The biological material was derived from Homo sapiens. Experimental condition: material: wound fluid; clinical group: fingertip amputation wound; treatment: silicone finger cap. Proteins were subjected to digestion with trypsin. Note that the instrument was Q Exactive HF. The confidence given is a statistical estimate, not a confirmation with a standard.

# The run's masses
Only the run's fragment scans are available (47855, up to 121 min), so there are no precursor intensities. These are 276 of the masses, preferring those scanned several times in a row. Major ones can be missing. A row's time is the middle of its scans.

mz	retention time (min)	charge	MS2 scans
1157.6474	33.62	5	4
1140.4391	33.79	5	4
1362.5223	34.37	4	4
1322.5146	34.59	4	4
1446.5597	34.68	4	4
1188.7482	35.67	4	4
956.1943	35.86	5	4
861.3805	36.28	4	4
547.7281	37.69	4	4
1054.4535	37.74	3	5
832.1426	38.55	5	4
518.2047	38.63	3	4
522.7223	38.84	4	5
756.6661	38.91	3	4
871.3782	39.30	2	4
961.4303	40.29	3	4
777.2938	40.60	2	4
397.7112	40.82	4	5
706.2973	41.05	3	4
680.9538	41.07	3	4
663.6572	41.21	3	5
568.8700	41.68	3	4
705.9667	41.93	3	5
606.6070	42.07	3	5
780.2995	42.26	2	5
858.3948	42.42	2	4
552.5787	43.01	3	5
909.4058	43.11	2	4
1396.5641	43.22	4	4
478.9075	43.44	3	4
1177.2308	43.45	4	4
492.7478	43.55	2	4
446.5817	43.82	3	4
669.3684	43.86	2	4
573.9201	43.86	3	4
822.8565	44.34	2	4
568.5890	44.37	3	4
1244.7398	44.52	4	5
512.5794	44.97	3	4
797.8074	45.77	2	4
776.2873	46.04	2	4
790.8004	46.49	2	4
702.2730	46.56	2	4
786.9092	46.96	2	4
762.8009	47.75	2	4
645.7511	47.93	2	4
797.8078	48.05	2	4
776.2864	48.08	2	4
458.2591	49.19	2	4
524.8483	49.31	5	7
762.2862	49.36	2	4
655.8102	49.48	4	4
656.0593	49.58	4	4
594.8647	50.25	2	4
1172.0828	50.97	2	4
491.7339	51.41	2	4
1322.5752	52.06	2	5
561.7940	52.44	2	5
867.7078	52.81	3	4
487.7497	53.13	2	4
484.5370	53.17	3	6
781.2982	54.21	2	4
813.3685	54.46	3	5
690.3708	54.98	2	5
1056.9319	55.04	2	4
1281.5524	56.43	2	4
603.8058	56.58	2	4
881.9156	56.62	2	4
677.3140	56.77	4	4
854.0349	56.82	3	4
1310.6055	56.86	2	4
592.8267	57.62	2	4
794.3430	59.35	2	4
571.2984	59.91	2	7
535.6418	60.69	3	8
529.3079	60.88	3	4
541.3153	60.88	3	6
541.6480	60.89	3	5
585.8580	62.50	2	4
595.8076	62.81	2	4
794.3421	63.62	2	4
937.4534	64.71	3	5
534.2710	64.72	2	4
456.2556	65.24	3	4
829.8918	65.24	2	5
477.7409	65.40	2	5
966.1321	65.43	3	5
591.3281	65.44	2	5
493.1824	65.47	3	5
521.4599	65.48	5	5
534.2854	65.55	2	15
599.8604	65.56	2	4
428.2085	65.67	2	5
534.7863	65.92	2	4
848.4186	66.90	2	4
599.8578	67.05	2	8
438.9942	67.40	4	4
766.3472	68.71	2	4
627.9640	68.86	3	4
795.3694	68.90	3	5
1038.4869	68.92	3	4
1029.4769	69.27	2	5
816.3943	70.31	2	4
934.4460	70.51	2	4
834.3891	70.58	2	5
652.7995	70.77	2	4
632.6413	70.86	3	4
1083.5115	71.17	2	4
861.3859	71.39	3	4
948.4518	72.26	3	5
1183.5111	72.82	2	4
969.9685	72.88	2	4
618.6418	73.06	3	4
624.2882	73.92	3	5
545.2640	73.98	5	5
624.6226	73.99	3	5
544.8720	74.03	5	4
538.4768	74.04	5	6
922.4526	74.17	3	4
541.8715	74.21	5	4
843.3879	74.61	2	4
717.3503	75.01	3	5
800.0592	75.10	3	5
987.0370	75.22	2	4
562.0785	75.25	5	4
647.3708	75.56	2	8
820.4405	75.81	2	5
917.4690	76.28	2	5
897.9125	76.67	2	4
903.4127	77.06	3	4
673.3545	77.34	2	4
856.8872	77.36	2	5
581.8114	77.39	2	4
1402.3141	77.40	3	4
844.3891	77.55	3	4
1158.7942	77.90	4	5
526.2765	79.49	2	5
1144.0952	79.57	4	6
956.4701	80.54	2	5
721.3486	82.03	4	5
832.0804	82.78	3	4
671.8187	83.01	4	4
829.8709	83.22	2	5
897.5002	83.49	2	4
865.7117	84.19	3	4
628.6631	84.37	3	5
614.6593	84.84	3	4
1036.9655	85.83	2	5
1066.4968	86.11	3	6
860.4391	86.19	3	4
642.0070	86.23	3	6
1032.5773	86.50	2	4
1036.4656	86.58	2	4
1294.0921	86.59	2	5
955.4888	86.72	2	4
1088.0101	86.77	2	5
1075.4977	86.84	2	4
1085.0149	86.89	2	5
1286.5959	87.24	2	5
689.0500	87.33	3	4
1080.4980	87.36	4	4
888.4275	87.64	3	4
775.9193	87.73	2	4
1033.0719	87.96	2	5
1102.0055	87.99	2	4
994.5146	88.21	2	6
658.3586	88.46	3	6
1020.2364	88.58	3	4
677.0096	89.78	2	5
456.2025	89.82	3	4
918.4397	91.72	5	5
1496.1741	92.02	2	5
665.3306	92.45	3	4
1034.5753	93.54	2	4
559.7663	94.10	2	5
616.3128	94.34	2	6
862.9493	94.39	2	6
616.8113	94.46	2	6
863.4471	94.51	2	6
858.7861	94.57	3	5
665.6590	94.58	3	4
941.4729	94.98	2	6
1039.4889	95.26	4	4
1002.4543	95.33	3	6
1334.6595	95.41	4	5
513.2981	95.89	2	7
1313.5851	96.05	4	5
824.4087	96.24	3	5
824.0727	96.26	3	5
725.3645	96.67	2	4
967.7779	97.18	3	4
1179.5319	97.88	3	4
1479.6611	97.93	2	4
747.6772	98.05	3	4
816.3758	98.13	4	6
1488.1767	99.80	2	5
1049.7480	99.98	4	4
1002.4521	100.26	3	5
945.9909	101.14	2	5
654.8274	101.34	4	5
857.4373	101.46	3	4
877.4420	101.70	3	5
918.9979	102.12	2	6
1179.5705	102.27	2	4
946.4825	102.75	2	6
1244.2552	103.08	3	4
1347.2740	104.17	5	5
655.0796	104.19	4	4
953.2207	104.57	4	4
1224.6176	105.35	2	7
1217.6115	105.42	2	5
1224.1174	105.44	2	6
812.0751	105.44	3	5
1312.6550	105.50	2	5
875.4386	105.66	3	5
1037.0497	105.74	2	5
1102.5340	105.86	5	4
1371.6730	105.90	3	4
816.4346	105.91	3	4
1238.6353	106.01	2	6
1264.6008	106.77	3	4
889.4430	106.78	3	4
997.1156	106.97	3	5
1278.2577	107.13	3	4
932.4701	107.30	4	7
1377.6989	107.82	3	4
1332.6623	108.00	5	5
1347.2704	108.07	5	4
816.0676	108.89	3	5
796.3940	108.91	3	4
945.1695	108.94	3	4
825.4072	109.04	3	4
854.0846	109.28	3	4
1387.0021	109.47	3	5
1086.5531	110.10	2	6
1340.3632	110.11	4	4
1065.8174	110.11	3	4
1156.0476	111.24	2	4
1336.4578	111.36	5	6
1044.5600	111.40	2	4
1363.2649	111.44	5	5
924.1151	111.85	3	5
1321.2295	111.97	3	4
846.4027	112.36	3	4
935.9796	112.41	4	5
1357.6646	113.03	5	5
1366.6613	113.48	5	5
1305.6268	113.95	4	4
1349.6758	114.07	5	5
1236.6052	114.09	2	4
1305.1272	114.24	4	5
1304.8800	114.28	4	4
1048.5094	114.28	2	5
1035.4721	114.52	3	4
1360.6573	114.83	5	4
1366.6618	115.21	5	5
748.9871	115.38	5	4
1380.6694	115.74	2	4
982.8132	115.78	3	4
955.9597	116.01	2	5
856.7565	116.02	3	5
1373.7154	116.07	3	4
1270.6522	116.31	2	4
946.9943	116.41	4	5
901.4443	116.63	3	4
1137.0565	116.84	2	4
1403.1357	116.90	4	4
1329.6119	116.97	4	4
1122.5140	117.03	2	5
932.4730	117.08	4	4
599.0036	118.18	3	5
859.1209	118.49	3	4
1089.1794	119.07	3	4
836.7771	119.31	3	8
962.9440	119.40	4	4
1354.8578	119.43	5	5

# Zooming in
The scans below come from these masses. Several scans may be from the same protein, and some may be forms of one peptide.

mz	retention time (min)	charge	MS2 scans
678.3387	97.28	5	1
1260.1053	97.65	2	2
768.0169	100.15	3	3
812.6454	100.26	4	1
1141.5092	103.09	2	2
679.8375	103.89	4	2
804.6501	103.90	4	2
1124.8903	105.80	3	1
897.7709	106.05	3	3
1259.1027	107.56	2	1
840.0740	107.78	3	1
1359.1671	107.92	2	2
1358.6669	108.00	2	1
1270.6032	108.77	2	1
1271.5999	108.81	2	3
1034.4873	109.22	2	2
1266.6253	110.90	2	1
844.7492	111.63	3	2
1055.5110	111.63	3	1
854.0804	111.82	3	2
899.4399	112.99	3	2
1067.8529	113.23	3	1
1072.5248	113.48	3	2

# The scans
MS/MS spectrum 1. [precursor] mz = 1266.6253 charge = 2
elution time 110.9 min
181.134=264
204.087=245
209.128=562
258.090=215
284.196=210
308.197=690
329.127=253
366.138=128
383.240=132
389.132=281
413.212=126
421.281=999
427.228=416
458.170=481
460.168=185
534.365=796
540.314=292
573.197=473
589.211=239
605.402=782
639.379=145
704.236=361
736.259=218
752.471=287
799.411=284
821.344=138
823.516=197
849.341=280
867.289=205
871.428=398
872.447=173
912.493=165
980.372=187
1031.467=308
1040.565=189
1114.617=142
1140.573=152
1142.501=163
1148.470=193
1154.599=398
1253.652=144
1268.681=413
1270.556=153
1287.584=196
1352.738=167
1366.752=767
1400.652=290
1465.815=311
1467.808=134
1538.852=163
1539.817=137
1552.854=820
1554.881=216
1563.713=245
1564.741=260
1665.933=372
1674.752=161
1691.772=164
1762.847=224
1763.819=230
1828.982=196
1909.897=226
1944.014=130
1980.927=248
Match: MPC(+57.02)AEDYLSVVLNQLC(+57.02)VLHE(+14.02)K [85%]
Peak annotations: internal PC(+57.02)A = 329.127 | b3 = 389.132 | y3 = 427.228 | internal PC(+57.02)AE = 458.170 | b4 = 460.168 | y4 = 540.314 | internal PC(+57.02)AED = 573.197 | b5 = 589.211 | y5 = 639.379 | b6 = 704.236 | internal PC(+57.02)AEDY = 736.259 | y6 = 799.411 | b7 = 867.289 | y7 = 912.493 | b8 = 980.372 | y8 = 1040.565 | b10-H2O = 1148.470 | y9 = 1154.599 | y11 = 1366.752 | y12 = 1465.815 | y13 = 1552.854 | y14 = 1665.933 | y15 = 1828.982 | y16 = 1944.014

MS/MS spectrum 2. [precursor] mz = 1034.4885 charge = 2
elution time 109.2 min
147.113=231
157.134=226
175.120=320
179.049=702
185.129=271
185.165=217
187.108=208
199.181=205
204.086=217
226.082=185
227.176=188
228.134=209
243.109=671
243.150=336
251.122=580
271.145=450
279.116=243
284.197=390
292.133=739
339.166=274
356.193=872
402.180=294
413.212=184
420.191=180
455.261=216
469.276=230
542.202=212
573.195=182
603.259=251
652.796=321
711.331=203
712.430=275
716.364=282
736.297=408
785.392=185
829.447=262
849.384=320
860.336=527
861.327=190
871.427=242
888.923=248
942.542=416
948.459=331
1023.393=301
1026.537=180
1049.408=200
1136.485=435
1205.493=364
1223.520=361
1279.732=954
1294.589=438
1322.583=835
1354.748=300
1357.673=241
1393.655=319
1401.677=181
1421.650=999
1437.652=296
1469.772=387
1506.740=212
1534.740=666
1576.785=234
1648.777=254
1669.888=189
Match: RMPC(+57.02)AEDYLSVVLNQLC(+57.02) [99%]
Peak annotations: y1 = 179.049 | y2 = 292.133 | internal LNQ = 356.193 | y3-H2O = 402.180 | y3 = 420.191 | internal VLNQ = 455.261 | internal LNQL = 469.276 | internal PC(+57.02)AED = 573.195 | b10-H2O++ = 603.259 | b11-H2O++ = 652.796 | b12++ = 711.331 | b7 = 860.336 | b15++ = 888.923 | b8 = 1023.393 | b9 = 1136.485 | b10 = 1223.520 | a11 = 1294.589 | b11 = 1322.583 | a12 = 1393.655 | b12 = 1421.650 | a13 = 1506.740 | b13 = 1534.740 | b14 = 1648.777

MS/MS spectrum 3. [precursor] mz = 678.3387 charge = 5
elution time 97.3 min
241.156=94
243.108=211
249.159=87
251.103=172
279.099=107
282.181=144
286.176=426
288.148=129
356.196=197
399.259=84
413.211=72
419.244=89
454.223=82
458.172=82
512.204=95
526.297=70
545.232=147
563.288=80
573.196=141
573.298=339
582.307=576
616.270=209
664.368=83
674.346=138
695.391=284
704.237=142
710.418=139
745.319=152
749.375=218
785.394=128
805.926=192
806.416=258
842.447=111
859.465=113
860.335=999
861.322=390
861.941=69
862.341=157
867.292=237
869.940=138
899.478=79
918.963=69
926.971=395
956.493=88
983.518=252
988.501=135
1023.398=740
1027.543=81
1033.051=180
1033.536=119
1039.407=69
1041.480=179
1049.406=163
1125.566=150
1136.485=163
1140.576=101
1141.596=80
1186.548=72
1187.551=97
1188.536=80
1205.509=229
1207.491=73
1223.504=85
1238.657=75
Match: RMPC(+57.02)AEDYLSVVLNQLC(+57.02)VLHEK(+58.01)TPVSDR [35%]
Peak annotations: internal SVV = 286.176 | b2 = 288.148 | internal LSVV = 399.259 | internal PC(+57.02)AE = 458.172 | b8++ = 512.204 | b4 = 545.232 | internal PC(+57.02)AED = 573.196 | y5 = 573.298 | b5 = 616.270 | y6 = 674.346 | b6 = 745.319 | y13++ = 806.416 | b7 = 860.335 | b8 = 1023.398 | y17++ = 1033.536 | b9 = 1136.485 | b10-H2O = 1205.509 | b10 = 1223.504

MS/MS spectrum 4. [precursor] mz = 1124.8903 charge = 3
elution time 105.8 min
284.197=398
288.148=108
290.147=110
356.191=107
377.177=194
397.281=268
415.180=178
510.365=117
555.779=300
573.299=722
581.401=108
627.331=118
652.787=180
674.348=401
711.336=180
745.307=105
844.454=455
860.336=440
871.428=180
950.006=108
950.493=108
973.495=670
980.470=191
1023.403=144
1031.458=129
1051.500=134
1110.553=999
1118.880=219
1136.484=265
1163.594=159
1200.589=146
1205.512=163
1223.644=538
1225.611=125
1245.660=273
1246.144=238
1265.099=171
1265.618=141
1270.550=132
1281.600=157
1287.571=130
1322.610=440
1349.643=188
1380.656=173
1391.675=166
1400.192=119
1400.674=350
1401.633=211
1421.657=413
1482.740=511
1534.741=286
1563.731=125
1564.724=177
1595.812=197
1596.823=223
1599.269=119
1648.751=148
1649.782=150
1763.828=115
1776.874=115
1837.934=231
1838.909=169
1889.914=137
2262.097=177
Relative to scan 2, the neutral mass is about 1304.69 Da heavier. Recurring here: scan 2's b7, b8, b9, b11, b12, b12++, b13 and b14. Moved by the same mass: that scan's y2 to 1596.823 (y13 here).
Match: RMPC(+57.02)AEDYLSVVLNQLC(+57.02)VLHEK(+43.01)TPVSDR [85%]
Peak annotations: b2 = 288.148 | y2 = 290.147 | internal LNQ = 356.191 | y3 = 377.177 | y5 = 573.299 | b11-H2O++ = 652.787 | y6 = 674.348 | b12++ = 711.336 | b6 = 745.307 | b7 = 860.336 | b8 = 1023.403 | p-H2O+++ = 1118.880 | b9 = 1136.484 | b10-H2O = 1205.512 | b11 = 1322.610 | b23-H2O++ = 1391.675 | b23++ = 1400.674 | b12 = 1421.657 | b13 = 1534.741 | y13 = 1596.823 | b14 = 1648.751 | b15 = 1776.874 | y15 = 1838.909 | b16 = 1889.914 | b19 = 2262.097

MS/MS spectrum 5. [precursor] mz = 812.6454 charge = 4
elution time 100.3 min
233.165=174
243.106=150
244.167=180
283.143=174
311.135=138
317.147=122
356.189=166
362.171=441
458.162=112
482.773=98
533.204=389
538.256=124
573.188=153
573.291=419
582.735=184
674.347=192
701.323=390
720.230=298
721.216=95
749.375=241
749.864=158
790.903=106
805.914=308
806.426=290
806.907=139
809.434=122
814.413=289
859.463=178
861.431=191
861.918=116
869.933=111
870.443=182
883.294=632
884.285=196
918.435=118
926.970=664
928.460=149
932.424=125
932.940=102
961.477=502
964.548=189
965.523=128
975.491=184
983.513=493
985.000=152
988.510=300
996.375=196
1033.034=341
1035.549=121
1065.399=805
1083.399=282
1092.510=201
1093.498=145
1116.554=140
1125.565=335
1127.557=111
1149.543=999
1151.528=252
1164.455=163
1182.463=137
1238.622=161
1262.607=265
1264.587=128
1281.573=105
Match: M(+15.99)PC(+57.02)AEDYLSVVLNQLC(+57.02)VLHEK(+58.01)TPVSDR [35%]
Peak annotations: internal LNQ = 356.189 | y5 = 573.291 | y6 = 674.347 | b6 = 720.230 | y12++ = 749.864 | y13++ = 806.426 | y14-H2O++ = 861.431 | y14-NH3++ = 861.918 | y14++ = 870.443 | b7 = 883.294 | y16-NH3++ = 975.491 | b8 = 996.375 | b9-H2O = 1065.399 | b9 = 1083.399 | b10-H2O = 1164.455 | b10 = 1182.463 | b11 = 1281.573

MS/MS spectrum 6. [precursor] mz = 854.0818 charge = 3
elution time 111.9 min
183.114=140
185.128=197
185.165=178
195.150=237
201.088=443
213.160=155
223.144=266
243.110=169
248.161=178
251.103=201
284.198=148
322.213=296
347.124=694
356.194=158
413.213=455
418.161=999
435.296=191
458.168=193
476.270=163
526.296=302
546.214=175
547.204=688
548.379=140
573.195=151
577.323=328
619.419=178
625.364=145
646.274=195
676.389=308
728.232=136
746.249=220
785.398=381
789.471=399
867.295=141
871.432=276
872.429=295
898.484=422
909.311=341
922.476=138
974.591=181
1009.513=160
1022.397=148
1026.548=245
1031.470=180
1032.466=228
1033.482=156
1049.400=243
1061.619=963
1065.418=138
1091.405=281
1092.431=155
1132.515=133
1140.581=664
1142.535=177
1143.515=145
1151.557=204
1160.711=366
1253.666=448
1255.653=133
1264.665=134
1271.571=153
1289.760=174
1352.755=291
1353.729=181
Match: (+26.02)-M(+15.99)PC(+57.02)AEDYLSVVLNQLC(+57.02)VLHEK [70%]
Peak annotations: internal LNQ = 356.194 | y3 = 413.213 | internal PC(+57.02)AE = 458.168 | y4 = 526.296 | internal PC(+57.02)AED = 573.195 | y5 = 625.364 | b6-H2O = 728.232 | b6 = 746.249 | y6 = 785.398 | y7 = 898.484 | b7 = 909.311 | y8-NH3 = 1009.513 | b8 = 1022.397 | y8 = 1026.548 | b9-H2O = 1091.405 | y9 = 1140.581 | y10 = 1253.666

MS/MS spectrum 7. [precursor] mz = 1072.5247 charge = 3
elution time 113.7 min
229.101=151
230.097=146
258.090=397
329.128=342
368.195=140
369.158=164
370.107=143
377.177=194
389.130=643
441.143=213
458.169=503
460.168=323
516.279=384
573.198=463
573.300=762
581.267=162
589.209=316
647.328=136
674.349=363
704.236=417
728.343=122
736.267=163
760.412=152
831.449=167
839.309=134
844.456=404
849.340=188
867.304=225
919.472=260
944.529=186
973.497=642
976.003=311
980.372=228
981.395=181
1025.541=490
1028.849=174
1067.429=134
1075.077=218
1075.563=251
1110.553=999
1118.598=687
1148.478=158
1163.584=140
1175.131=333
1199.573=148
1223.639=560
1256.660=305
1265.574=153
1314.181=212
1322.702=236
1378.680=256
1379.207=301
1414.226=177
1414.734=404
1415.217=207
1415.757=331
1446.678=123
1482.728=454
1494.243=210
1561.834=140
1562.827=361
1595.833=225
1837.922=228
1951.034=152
Compared with scan 4, the neutral mass is about 157.10 Da lighter. Recurring here: that scan's y3, y5 and y6.
Match: MPC(+57.02)AEDYLSVVLNQLC(+57.02)VLHEK(+42.01)TPVSDR [90%]
Peak annotations: b2 = 229.101 | internal PC(+57.02)-CO = 230.097 | internal PC(+57.02) = 258.090 | internal PC(+57.02)A = 329.128 | y3 = 377.177 | b3 = 389.130 | internal PC(+57.02)AE = 458.169 | b4 = 460.168 | internal PC(+57.02)AED = 573.198 | y5 = 573.300 | b5 = 589.209 | y6 = 674.349 | b6 = 704.236 | a7 = 839.309 | y7 = 844.456 | b7 = 867.304 | y15++ = 919.472 | y8 = 973.497 | y16++ = 976.003 | b8 = 980.372 | y17++ = 1025.541 | y26+++ = 1028.849 | b9 = 1067.429 | y18++ = 1075.077 | y9 = 1110.553 | y19++ = 1118.598 | b10-H2O = 1148.478 | y20++ = 1175.131 | y10 = 1223.639 | y21++ = 1256.660 | b11 = 1265.574 | y22++ = 1314.181 | y11 = 1322.702 | y23++ = 1378.680 | y24++ = 1414.226 | y24++ 13C = 1414.734 | y12 = 1482.728 | y25++ = 1494.243 | y13 = 1595.833 | y15 = 1837.922 | y16 = 1951.034

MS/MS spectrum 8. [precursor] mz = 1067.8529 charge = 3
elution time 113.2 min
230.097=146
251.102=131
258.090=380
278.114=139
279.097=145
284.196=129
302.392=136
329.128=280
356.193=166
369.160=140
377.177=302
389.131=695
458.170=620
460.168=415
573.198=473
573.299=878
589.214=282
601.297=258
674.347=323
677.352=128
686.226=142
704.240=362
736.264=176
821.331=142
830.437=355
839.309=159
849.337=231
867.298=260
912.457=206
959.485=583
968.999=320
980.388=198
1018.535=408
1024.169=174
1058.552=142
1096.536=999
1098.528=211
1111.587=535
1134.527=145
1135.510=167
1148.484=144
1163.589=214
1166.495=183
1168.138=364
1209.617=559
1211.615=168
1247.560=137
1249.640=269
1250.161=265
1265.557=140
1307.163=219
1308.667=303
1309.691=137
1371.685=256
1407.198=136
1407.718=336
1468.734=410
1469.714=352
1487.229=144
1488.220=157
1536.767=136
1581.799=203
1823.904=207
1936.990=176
Relative to scan 7, this peptide measures about 14.02 Da lighter. Recurring here: that scan's b5, b6, b7, b8, b11, y3, y5 and y6. Shifted by that mass: that scan's y7 to 830.437, y8 to 959.485, y9 to 1096.536, y10 to 1209.617, y11 to 1308.667.
Match: MPC(+57.02)AEDYLSVVLNQLC(+57.02)VLHEK(+27.99)TPVSDR [90%]
Peak annotations: internal PC(+57.02)-CO = 230.097 | internal DY-CO = 251.102 | internal PC(+57.02) = 258.090 | internal DY = 279.097 | internal PC(+57.02)A = 329.128 | internal LNQ = 356.193 | y3 = 377.177 | b3 = 389.131 | internal PC(+57.02)AE = 458.170 | b4 = 460.168 | internal PC(+57.02)AED = 573.198 | y5 = 573.299 | b5 = 589.214 | y6 = 674.347 | b6-H2O = 686.226 | b6 = 704.240 | internal PC(+57.02)AEDY = 736.264 | y7 = 830.437 | a7 = 839.309 | b7 = 867.298 | y15++ = 912.457 | y8 = 959.485 | y16++ = 968.999 | b8 = 980.388 | y17++ = 1018.535 | y26+++ = 1024.169 | y9 = 1096.536 | y19++ = 1111.587 | b10-H2O = 1148.484 | b10 = 1166.495 | y20++ = 1168.138 | y10 = 1209.617 | b11-H2O = 1247.560 | y21++ = 1249.640 | b11 = 1265.557 | y22++ = 1307.163 | y11 = 1308.667 | y23++ = 1371.685 | y24++ = 1407.198 | y12 = 1468.734 | y25++ = 1487.229 | y13 = 1581.799 | y15 = 1823.904 | y16 = 1936.990

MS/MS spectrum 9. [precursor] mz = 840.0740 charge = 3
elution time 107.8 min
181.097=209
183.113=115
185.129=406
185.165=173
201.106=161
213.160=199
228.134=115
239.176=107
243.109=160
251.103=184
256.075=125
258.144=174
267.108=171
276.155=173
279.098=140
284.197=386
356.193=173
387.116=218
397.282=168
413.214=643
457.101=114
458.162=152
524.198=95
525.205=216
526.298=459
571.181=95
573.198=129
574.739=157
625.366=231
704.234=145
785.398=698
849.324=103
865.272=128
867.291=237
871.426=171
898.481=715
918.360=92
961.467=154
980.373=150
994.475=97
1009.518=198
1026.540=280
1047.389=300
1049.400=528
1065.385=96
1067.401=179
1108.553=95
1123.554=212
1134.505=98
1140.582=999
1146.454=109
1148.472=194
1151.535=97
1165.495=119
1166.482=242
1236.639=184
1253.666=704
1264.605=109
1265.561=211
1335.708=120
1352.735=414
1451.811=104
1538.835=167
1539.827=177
Compared with scan 1, the neutral mass is about 14.04 Da lighter. Shared peaks include that scan's b6. Shifted by that mass: scan 1's y8 to 1026.540, y9 to 1140.582, y11 to 1352.735, y13 to 1538.835.
Match: MPC(+57.02)AEDYLSVVLNQLC(+57.02)VLHEK [99%]
Peak annotations: internal VL-CO = 185.165 | a2 = 201.106 | internal VL = 213.160 | internal LN = 228.134 | internal NQ = 243.109 | internal DY-CO = 251.103 | y2-H2O = 258.144 | internal HE = 267.108 | y2 = 276.155 | internal DY = 279.098 | internal LNQ = 356.193 | y3 = 413.214 | y4 = 526.298 | internal PC(+57.02)AED = 573.198 | y5 = 625.366 | b6 = 704.234 | y6 = 785.398 | y7 = 898.481 | y8-NH3 = 1009.518 | y8 = 1026.540 | b9-H2O = 1049.400 | y9-NH3 = 1123.554 | y9 = 1140.582 | b10-H2O = 1148.472 | b10 = 1166.482 | y10-NH3 = 1236.639 | y10 = 1253.666 | b11 = 1265.561 | y11-NH3 = 1335.708 | y11 = 1352.735 | y12 = 1451.811 | y13 = 1538.835 | y13 13C = 1539.827

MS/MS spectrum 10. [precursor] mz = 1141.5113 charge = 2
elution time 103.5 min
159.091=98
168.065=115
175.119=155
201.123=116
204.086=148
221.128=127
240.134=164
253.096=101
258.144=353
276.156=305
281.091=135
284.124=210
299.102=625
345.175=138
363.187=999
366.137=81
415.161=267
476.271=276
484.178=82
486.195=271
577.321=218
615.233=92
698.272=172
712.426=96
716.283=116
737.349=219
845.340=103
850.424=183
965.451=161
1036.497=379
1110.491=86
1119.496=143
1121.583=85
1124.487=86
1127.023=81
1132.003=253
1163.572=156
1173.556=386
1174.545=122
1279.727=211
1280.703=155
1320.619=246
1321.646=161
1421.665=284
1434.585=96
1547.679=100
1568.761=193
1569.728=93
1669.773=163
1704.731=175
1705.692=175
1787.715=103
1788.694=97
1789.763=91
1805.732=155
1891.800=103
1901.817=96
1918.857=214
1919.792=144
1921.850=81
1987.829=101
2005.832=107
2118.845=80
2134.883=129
Match: EFNAETFTFHADIC(+57.02)TLSEK plus a sodium ion in place of a proton (+21.982 Da), site not determined [90%]
Peak annotations: internal LS = 201.123 | y2-H2O = 258.144 | y2 = 276.156 | b2-H2O = 281.091 | b2 = 299.102 | y3-H2O = 345.175 | y3 = 363.187 | y4 = 476.271 | b4 = 484.178 | y5 = 577.321 | y6 = 737.349 | y7 = 850.424 | y8 = 965.451 | y9 = 1036.497 | y10 = 1173.556 | y11 = 1320.619 | y12 = 1421.665 | y13 = 1568.761 | y14 = 1669.773 | b14 = 1705.692 | b15-H2O = 1788.694 | b16-H2O = 1901.817 | b16 = 1919.792 | b18-NH3 = 2118.845

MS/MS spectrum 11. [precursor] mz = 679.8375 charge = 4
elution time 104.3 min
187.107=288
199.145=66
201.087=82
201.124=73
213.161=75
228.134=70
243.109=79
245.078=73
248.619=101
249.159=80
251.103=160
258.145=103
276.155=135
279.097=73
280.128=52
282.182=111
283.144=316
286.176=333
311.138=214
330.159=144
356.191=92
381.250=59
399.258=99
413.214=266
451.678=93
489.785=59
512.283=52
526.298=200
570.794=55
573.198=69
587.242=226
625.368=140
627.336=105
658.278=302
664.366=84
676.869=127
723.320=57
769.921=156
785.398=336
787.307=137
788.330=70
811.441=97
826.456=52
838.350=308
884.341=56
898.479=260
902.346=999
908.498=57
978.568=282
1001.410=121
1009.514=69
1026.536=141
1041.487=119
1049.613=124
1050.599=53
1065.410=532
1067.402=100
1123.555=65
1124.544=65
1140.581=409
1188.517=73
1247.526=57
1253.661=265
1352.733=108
Against scan 9, the neutral mass is about 198.12 Da heavier. Recurring here: scan 9's y4, y5, y6, y7, y8, y9, y10 and y11. Shifted by that mass: that scan's b6 to 902.346 (b7 here).
Match: (+42.01)-RMPC(+57.02)AEDYLSVVLNQLC(+57.02)VLHEK [85%]
Peak annotations: internal SV = 187.107 | internal VV = 199.145 | internal AE = 201.087 | internal LS = 201.124 | internal VL = 213.161 | internal LN = 228.134 | internal NQ = 243.109 | internal ED = 245.078 | internal DY-CO = 251.103 | y2-H2O = 258.145 | y2 = 276.155 | internal DY = 279.097 | internal SVV = 286.176 | b2 = 330.159 | internal LNQ = 356.191 | internal LSVV = 399.258 | y3 = 413.214 | b7++ = 451.678 | y4 = 526.298 | y9++ = 570.794 | internal PC(+57.02)AED = 573.198 | b4 = 587.242 | y5 = 625.368 | y10++ = 627.336 | b5 = 658.278 | y11++ = 676.869 | y13++ = 769.921 | y6 = 785.398 | y14++ = 826.456 | b7-H2O = 884.341 | y7 = 898.479 | b7 = 902.346 | y8-NH3 = 1009.514 | y8 = 1026.536 | b8 = 1065.410 | y9-NH3 = 1123.555 | y9 = 1140.581 | b10-H2O = 1247.526 | y10 = 1253.661 | y11 = 1352.733

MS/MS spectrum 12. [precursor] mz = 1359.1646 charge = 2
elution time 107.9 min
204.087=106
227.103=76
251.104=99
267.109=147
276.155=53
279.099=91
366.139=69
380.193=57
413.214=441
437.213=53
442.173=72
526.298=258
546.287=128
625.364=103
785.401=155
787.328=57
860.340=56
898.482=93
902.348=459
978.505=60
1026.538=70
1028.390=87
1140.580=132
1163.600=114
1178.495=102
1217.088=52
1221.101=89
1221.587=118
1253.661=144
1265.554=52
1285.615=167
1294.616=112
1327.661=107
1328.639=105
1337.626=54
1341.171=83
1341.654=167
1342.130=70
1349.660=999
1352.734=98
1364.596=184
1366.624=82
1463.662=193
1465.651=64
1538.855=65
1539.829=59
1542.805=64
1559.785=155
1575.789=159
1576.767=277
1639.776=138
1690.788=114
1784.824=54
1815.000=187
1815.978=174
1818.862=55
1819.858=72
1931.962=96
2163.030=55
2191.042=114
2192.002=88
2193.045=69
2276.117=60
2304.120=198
Relative to scan 11, the neutral mass is about 0.99 Da heavier. Shared peaks include scan 11's y4, y5, y6, y7, y8, y9, y10 and y11.
Match: (+43.01)-RMPC(+57.02)AEDYLSVVLNQLC(+57.02)VLHEK [85%]
Peak annotations: y2 = 276.155 | internal LHE = 380.193 | y3 = 413.214 | y4 = 526.298 | y5 = 625.364 | y6 = 785.401 | y7 = 898.482 | y8 = 1026.538 | y9 = 1140.580 | b20++ = 1221.587 | y10 = 1253.661 | y11 = 1352.734 | y15 = 1815.000 | b15 = 1819.858

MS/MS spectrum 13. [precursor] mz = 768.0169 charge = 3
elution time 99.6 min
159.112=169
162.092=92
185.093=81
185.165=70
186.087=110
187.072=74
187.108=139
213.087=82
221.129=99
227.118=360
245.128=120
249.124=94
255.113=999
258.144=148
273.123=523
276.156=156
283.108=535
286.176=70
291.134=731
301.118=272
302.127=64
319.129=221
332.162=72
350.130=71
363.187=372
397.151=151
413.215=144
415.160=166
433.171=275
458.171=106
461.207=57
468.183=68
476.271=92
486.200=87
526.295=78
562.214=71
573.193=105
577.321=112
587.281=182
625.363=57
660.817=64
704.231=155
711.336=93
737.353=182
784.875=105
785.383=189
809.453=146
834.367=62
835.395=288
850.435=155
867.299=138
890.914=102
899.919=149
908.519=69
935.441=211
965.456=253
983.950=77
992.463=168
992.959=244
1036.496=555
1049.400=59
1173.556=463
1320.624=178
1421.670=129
Relative to scan 10, this peptide measures about 20.02 Da heavier. Shared peaks include scan 10's y5, y6, y7, y8, y9, y10, y11 and y12. Moved by the same mass: scan 10's b2 to 319.129.
Match: (+42.01)-EFNAETFTFHADIC(+57.02)TLSEK [70%]
Peak annotations: internal NA = 186.087 | internal AD = 187.072 | internal TF-CO = 221.129 | internal TF = 249.124 | y2-H2O = 258.144 | y2 = 276.156 | a2 = 291.134 | b2-H2O = 301.118 | b2 = 319.129 | y3 = 363.187 | b3-H2O = 415.160 | b3 = 433.171 | y4 = 476.271 | b4-H2O = 486.200 | y5 = 577.321 | y10++ = 587.281 | y11++ = 660.817 | y12++ = 711.336 | y6 = 737.353 | y13++ = 784.875 | y13++ 13C = 785.383 | y14++ = 835.395 | y7 = 850.435 | y15-H2O++ = 890.914 | y15++ = 899.919 | y16++ = 935.441 | y8 = 965.456 | y17-NH3++ = 983.950 | y17++ = 992.463 | y17++ 13C = 992.959 | y9 = 1036.496 | y10 = 1173.556 | y11 = 1320.624 | y12 = 1421.670

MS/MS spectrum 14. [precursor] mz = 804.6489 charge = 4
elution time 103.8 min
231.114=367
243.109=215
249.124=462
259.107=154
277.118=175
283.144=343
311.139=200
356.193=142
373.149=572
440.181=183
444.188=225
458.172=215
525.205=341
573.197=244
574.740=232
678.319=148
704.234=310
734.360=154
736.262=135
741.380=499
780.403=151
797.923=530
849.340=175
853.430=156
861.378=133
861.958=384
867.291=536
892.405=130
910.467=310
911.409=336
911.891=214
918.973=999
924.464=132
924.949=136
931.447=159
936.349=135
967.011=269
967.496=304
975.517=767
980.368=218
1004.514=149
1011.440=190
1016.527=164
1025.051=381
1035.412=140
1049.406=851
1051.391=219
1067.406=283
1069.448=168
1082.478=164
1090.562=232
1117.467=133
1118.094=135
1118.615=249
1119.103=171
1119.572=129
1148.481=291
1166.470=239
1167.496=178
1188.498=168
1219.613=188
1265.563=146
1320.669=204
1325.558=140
Match: unknown

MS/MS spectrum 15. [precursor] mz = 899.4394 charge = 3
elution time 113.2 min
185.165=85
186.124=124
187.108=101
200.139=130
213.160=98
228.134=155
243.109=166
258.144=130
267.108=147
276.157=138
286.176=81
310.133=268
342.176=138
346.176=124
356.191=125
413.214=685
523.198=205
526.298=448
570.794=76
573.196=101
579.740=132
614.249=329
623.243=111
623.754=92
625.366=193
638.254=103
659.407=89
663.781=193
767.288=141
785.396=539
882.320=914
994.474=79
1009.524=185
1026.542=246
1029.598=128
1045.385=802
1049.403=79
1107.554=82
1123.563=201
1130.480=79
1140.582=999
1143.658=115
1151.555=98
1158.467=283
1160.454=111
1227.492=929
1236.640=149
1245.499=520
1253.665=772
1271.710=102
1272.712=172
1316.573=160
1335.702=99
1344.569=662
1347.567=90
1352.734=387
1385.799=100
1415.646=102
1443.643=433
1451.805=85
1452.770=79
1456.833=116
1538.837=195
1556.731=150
Match: unknown

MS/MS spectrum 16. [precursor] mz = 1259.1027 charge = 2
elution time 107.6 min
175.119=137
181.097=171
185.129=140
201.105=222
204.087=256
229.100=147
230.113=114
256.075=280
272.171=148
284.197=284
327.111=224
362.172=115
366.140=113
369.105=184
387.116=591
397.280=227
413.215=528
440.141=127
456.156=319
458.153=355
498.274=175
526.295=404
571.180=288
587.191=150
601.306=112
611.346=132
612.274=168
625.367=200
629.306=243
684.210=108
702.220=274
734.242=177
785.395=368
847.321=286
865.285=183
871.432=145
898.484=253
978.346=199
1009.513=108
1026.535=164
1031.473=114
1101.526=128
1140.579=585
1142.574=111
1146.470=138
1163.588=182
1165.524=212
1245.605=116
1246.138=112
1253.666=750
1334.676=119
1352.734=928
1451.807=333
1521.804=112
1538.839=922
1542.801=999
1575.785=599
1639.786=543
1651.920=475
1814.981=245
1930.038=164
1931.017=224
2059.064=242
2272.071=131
Match: no confident match

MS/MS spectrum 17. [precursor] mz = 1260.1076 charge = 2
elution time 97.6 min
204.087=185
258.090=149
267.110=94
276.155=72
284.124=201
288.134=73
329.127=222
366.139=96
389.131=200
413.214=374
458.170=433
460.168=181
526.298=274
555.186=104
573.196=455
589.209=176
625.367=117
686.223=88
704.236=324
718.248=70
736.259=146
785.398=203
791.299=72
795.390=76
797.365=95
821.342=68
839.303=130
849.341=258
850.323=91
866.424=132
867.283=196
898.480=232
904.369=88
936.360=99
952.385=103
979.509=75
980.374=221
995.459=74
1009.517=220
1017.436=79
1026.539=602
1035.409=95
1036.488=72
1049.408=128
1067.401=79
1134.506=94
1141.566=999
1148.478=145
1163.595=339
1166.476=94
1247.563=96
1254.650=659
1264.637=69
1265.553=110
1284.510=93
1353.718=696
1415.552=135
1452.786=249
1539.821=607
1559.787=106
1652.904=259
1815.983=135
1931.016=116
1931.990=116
Relative to scan 9, this peptide measures about 1.00 Da heavier. Shared peaks include scan 9's b11, y2, y3, y4, y5, y6, y7 and y8. Moved by the same mass: that scan's y9 to 1141.566, y10 to 1254.650, y11 to 1353.718, y12 to 1452.786, y13 to 1539.821.
Match: MPC(+57.02)AEDYLSVVLN(+0.98)QLC(+57.02)VLHEK [99%]
Peak annotations: internal PC(+57.02) = 258.090 | internal HE = 267.110 | y2 = 276.155 | internal PC(+57.02)A = 329.127 | b3 = 389.131 | y3 = 413.214 | internal PC(+57.02)AE = 458.170 | b4 = 460.168 | y4 = 526.298 | internal PC(+57.02)AED = 573.196 | b5 = 589.209 | y5 = 625.367 | b6-H2O = 686.223 | b6 = 704.236 | internal PC(+57.02)AEDY = 736.259 | y6 = 785.398 | y7 = 898.480 | y8-NH3 = 1009.517 | y8 = 1026.539 | b9-H2O = 1049.408 | y9 = 1141.566 | b10-H2O = 1148.478 | b10 = 1166.476 | y10 = 1254.650 | b11 = 1265.553 | y11 = 1353.718 | y12 = 1452.786 | y13 = 1539.821 | y14 = 1652.904

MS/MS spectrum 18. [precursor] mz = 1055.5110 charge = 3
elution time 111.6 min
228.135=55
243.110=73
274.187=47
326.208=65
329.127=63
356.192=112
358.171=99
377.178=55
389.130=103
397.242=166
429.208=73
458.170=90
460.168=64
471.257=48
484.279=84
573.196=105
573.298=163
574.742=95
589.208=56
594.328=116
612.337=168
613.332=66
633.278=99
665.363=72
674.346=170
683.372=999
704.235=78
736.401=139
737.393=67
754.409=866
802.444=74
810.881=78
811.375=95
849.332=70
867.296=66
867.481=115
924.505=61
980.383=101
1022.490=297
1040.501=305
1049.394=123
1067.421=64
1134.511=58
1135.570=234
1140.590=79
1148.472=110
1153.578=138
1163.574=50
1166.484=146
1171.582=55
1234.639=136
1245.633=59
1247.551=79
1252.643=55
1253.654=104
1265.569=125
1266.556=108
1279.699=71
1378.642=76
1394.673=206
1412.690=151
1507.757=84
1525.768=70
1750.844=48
Compared with scan 8, the neutral mass is about 37.03 Da lighter. Recurring here: that scan's b6, b7, b8, b10, b11, y3, y5 and y6.
Match: MPC(+57.02)AEDYLSVVLNQLC(+47.98)VLHEKTPVSDR [70%] / PMC(+57.02)AEDYLSVVLNQLC(+47.98)VLHEKTPVSDR [10%]
The order of two neighbouring residues is in doubt.
Peak annotations (best match): internal PC(+57.02)A = 329.127 | internal LNQ = 356.192 | y3 = 377.178 | b3 = 389.130 | internal PC(+57.02)AE = 458.170 | b4 = 460.168 | internal PC(+57.02)AED = 573.196 | y5 = 573.298 | b5 = 589.208 | y6 = 674.346 | b6 = 704.235 | y7 = 802.444 | b7 = 867.296 | b8 = 980.383 | b9-H2O = 1049.394 | b9 = 1067.421 | y20-H2O++ = 1140.590 | b10-H2O = 1148.472 | b10 = 1166.484 | b11-H2O = 1247.551 | b11 = 1265.569 | b12 = 1378.642 | b24++ = 1394.673

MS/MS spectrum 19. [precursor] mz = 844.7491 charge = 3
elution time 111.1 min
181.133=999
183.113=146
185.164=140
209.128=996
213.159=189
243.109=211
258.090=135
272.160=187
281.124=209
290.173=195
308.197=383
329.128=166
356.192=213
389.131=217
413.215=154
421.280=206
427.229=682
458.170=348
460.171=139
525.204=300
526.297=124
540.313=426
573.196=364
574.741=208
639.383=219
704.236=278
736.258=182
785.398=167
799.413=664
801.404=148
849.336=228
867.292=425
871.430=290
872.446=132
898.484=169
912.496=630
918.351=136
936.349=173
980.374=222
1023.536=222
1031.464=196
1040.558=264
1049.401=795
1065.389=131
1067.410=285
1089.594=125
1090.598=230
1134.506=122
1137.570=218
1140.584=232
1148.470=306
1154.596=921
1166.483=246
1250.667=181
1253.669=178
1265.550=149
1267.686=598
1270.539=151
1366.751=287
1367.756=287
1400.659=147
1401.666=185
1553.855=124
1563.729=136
Same neutral mass as scan 1, at another charge and at about the same time. Shared peaks include scan 1's y3, y4, y5, y6, y7, y8, y9 and y11.
Match: MPC(+57.02)AEDYLSVVLNQLC(+57.02)VLHE(+14.02)K [80%] / PMC(+57.02)AEDYLSVVLNQLC(+57.02)VLHE(+14.02)K [5%]
The order of two neighbouring residues is in doubt.
Peak annotations (best match): internal VL-CO = 185.164 | internal VL = 213.159 | internal NQ = 243.109 | internal PC(+57.02) = 258.090 | y2-H2O = 272.160 | internal HE(+14.02) = 281.124 | y2 = 290.173 | internal PC(+57.02)A = 329.128 | internal LNQ = 356.192 | b3 = 389.131 | y3 = 427.229 | internal PC(+57.02)AE = 458.170 | b4 = 460.171 | y4 = 540.313 | internal PC(+57.02)AED = 573.196 | y5 = 639.383 | b6 = 704.236 | internal PC(+57.02)AEDY = 736.258 | y6 = 799.413 | b7 = 867.292 | y7 = 912.496 | b8 = 980.374 | y8-NH3 = 1023.536 | y8 = 1040.558 | b9-H2O = 1049.401 | b9 = 1067.410 | y9-NH3 = 1137.570 | b10-H2O = 1148.470 | y9 = 1154.596 | b10 = 1166.483 | y10-NH3 = 1250.667 | b11 = 1265.550 | y10 = 1267.686 | y11 = 1366.751 | y11 13C = 1367.756

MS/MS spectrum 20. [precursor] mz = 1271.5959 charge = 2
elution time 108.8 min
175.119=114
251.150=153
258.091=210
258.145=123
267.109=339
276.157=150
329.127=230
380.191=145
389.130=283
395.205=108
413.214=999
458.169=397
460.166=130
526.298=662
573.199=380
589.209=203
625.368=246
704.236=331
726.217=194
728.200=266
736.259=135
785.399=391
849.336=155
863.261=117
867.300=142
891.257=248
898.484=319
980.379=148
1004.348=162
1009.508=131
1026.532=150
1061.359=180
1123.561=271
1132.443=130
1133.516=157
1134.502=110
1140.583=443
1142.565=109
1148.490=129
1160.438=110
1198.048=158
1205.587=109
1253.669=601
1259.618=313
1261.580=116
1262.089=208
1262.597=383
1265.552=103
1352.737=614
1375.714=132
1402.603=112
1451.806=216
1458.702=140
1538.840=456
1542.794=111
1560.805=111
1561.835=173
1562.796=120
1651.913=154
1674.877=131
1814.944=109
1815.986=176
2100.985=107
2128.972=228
Relative to scan 9, this peptide measures about 23.98 Da heavier. Recurring here: that scan's y6, y7, y8, y9, y10, y11, y12 and y13. Shifted by that mass: that scan's b6 to 728.200.
Match: MPC(+57.02)AEDYLSVVLNQLC(+57.02)VLHEK and an aluminium ion in place of three protons (+23.958 Da), position not fixed by the fragments [90%]
Peak annotations: internal LH = 251.150 | internal PC(+57.02) = 258.091 | y2-H2O = 258.145 | internal HE = 267.109 | y2 = 276.157 | internal PC(+57.02)A = 329.127 | internal LHE = 380.191 | b3 = 389.130 | y3-H2O = 395.205 | y3 = 413.214 | internal PC(+57.02)AE = 458.169 | b4 = 460.166 | y4 = 526.298 | b5 = 589.209 | y5 = 625.368 | b6 = 728.200 | y6 = 785.399 | a7 = 863.261 | b7 = 891.257 | y7 = 898.484 | b8 = 1004.348 | y8-NH3 = 1009.508 | y8 = 1026.532 | y9-NH3 = 1123.561 | y9 = 1140.583 | y10 = 1253.669 | p-H2O++ = 1262.597 | y11 = 1352.737 | b12 = 1402.603 | y12 = 1451.806 | y13 = 1538.840 | y14 = 1651.913

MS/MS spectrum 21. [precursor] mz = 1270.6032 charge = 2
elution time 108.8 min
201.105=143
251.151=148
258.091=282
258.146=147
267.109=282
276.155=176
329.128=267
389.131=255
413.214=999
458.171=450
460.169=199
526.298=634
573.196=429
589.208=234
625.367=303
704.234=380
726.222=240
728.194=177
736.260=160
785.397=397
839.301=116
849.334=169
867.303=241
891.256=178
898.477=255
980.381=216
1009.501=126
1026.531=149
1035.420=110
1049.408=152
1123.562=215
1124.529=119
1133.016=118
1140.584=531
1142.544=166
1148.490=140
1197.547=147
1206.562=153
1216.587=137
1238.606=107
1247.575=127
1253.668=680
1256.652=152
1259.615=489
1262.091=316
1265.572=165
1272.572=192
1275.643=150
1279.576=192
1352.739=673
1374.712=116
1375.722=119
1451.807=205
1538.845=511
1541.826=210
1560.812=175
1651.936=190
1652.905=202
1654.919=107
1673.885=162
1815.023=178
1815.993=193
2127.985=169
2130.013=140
Match: unidentified

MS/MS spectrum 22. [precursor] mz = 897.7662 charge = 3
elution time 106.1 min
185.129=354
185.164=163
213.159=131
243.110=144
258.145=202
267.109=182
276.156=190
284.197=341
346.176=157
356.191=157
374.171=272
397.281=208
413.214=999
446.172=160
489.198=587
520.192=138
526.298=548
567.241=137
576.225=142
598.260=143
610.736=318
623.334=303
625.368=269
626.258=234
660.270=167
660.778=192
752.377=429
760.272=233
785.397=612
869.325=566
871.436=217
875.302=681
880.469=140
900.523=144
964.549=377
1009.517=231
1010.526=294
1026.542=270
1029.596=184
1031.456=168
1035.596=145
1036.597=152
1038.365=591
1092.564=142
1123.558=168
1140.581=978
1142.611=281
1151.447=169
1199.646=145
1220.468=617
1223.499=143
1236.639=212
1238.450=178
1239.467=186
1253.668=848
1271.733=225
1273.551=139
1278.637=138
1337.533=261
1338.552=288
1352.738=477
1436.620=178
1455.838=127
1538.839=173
Match: R(+0.98)M(+15.99)PC(+57.02)AEDYLSVVLNQLC(+57.02)VLHEK [35%]
Peak annotations: y2-H2O = 258.145 | y2 = 276.156 | internal LNQ = 356.191 | y3 = 413.214 | y4 = 526.298 | y5 = 625.368 | y6 = 785.397 | y7-H2O = 880.469 | y8-NH3 = 1009.517 | y8 = 1026.542 | y9-NH3 = 1123.558 | y9 = 1140.581 | y10-NH3 = 1236.639 | y10 = 1253.668 | y11 = 1352.738 | y13 = 1538.839

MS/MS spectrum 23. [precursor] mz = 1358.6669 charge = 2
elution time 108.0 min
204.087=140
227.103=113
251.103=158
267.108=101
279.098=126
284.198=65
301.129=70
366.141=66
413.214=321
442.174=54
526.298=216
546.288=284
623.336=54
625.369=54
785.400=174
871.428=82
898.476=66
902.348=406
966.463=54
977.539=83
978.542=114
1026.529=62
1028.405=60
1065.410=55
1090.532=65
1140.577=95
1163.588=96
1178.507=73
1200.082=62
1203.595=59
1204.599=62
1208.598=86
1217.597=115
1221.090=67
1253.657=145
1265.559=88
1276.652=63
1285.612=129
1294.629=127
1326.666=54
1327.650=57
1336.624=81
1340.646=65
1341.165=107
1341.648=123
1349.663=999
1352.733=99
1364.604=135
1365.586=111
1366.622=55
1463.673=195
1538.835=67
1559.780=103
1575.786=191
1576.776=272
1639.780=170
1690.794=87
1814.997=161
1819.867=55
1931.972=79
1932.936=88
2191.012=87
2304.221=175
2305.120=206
The same neutral mass as scan 11, in a different charge state, but 4 min later. A modification may sit on another residue here, which would move the fragments between the two sites. Recurring here: scan 11's y4, y5, y6, y7, y8, y9, y10 and y11.
Match: (+26.02)-RM(+15.99)PC(+57.02)AEDYLSVVLNQLC(+57.02)VLHEK [70%]
Peak annotations: internal DY-CO = 251.103 | internal HE = 267.108 | internal DY = 279.098 | y3 = 413.214 | y4 = 526.298 | y5 = 625.369 | y6 = 785.400 | y7 = 898.476 | b7 = 902.348 | b16++ = 966.463 | y8 = 1026.529 | b8 = 1065.410 | y9 = 1140.577 | b9 = 1178.507 | b20++ = 1221.090 | y10 = 1253.657 | b21++ = 1285.612 | p-CH4SO++ = 1326.666 | p-H2O++ = 1349.663 | y11 = 1352.733 | b11 = 1364.604 | b12 = 1463.673 | y13 = 1538.835 | b13 = 1576.776 | b14 = 1690.794 | y15 = 1814.997 | b16 = 1931.972 | b18 = 2191.012

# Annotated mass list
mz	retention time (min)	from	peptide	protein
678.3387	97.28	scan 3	RMPC(+57.02)AEDYLSVVLNQLC(+57.02)VLHEK(+58.01)TPVSDR (only a guess)	ALB, if the peptide is right
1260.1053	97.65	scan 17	MPC(+57.02)AEDYLSVVLN(+0.98)QLC(+57.02)VLHEK	ALB
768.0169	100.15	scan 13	(+42.01)-EFNAETFTFHADIC(+57.02)TLSEK (uncertain)	ALB, if the peptide is right
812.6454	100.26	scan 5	M(+15.99)PC(+57.02)AEDYLSVVLNQLC(+57.02)VLHEK(+58.01)TPVSDR (only a guess)	ALB, if the peptide is right
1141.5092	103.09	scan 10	EFNAETFTFHADIC(+57.02)TLSEK + a sodium ion in place of a proton (+21.982 Da) (site open)	ALB
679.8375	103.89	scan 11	(+42.01)-RMPC(+57.02)AEDYLSVVLNQLC(+57.02)VLHEK	ALB
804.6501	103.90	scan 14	no label	-
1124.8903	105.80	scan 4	RMPC(+57.02)AEDYLSVVLNQLC(+57.02)VLHEK(+43.01)TPVSDR	ALB
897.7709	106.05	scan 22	R(+0.98)M(+15.99)PC(+57.02)AEDYLSVVLNQLC(+57.02)VLHEK (only a guess)	ALB, if the peptide is right
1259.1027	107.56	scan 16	no label	-
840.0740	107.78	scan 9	MPC(+57.02)AEDYLSVVLNQLC(+57.02)VLHEK	ALB
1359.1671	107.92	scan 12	(+43.01)-RMPC(+57.02)AEDYLSVVLNQLC(+57.02)VLHEK	ALB
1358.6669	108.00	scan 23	(+26.02)-RM(+15.99)PC(+57.02)AEDYLSVVLNQLC(+57.02)VLHEK (uncertain)	ALB, if the peptide is right
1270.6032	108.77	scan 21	no label	-
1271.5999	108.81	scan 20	MPC(+57.02)AEDYLSVVLNQLC(+57.02)VLHEK with an aluminium ion in place of three protons (+23.958 Da); the site is not settled	ALB
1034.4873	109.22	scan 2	RMPC(+57.02)AEDYLSVVLNQLC(+57.02)	ALB
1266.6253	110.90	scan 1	MPC(+57.02)AEDYLSVVLNQLC(+57.02)VLHE(+14.02)K	ALB
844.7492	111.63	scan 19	MPC(+57.02)AEDYLSVVLNQLC(+57.02)VLHE(+14.02)K (uncertain)	ALB, if the peptide is right
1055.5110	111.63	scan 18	MPC(+57.02)AEDYLSVVLNQLC(+47.98)VLHEKTPVSDR (uncertain)	ALB, if the peptide is right
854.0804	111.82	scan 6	(+26.02)-M(+15.99)PC(+57.02)AEDYLSVVLNQLC(+57.02)VLHEK (uncertain)	ALB, if the peptide is right
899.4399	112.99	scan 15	no label	-
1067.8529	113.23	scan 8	MPC(+57.02)AEDYLSVVLNQLC(+57.02)VLHEK(+27.99)TPVSDR	ALB
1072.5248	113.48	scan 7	MPC(+57.02)AEDYLSVVLNQLC(+57.02)VLHEK(+42.01)TPVSDR	ALB

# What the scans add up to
- Scans 1, 2, 4, 7, 8, 9, 10, 11, 12, 17 and 20: 6 peptides of Albumin (ALB, P02768). These scans cover residues 469-496 and 525-543 of its 609 residues. Scans 3, 5, 6, 13, 18, 19, 22 and 23 may belong here too.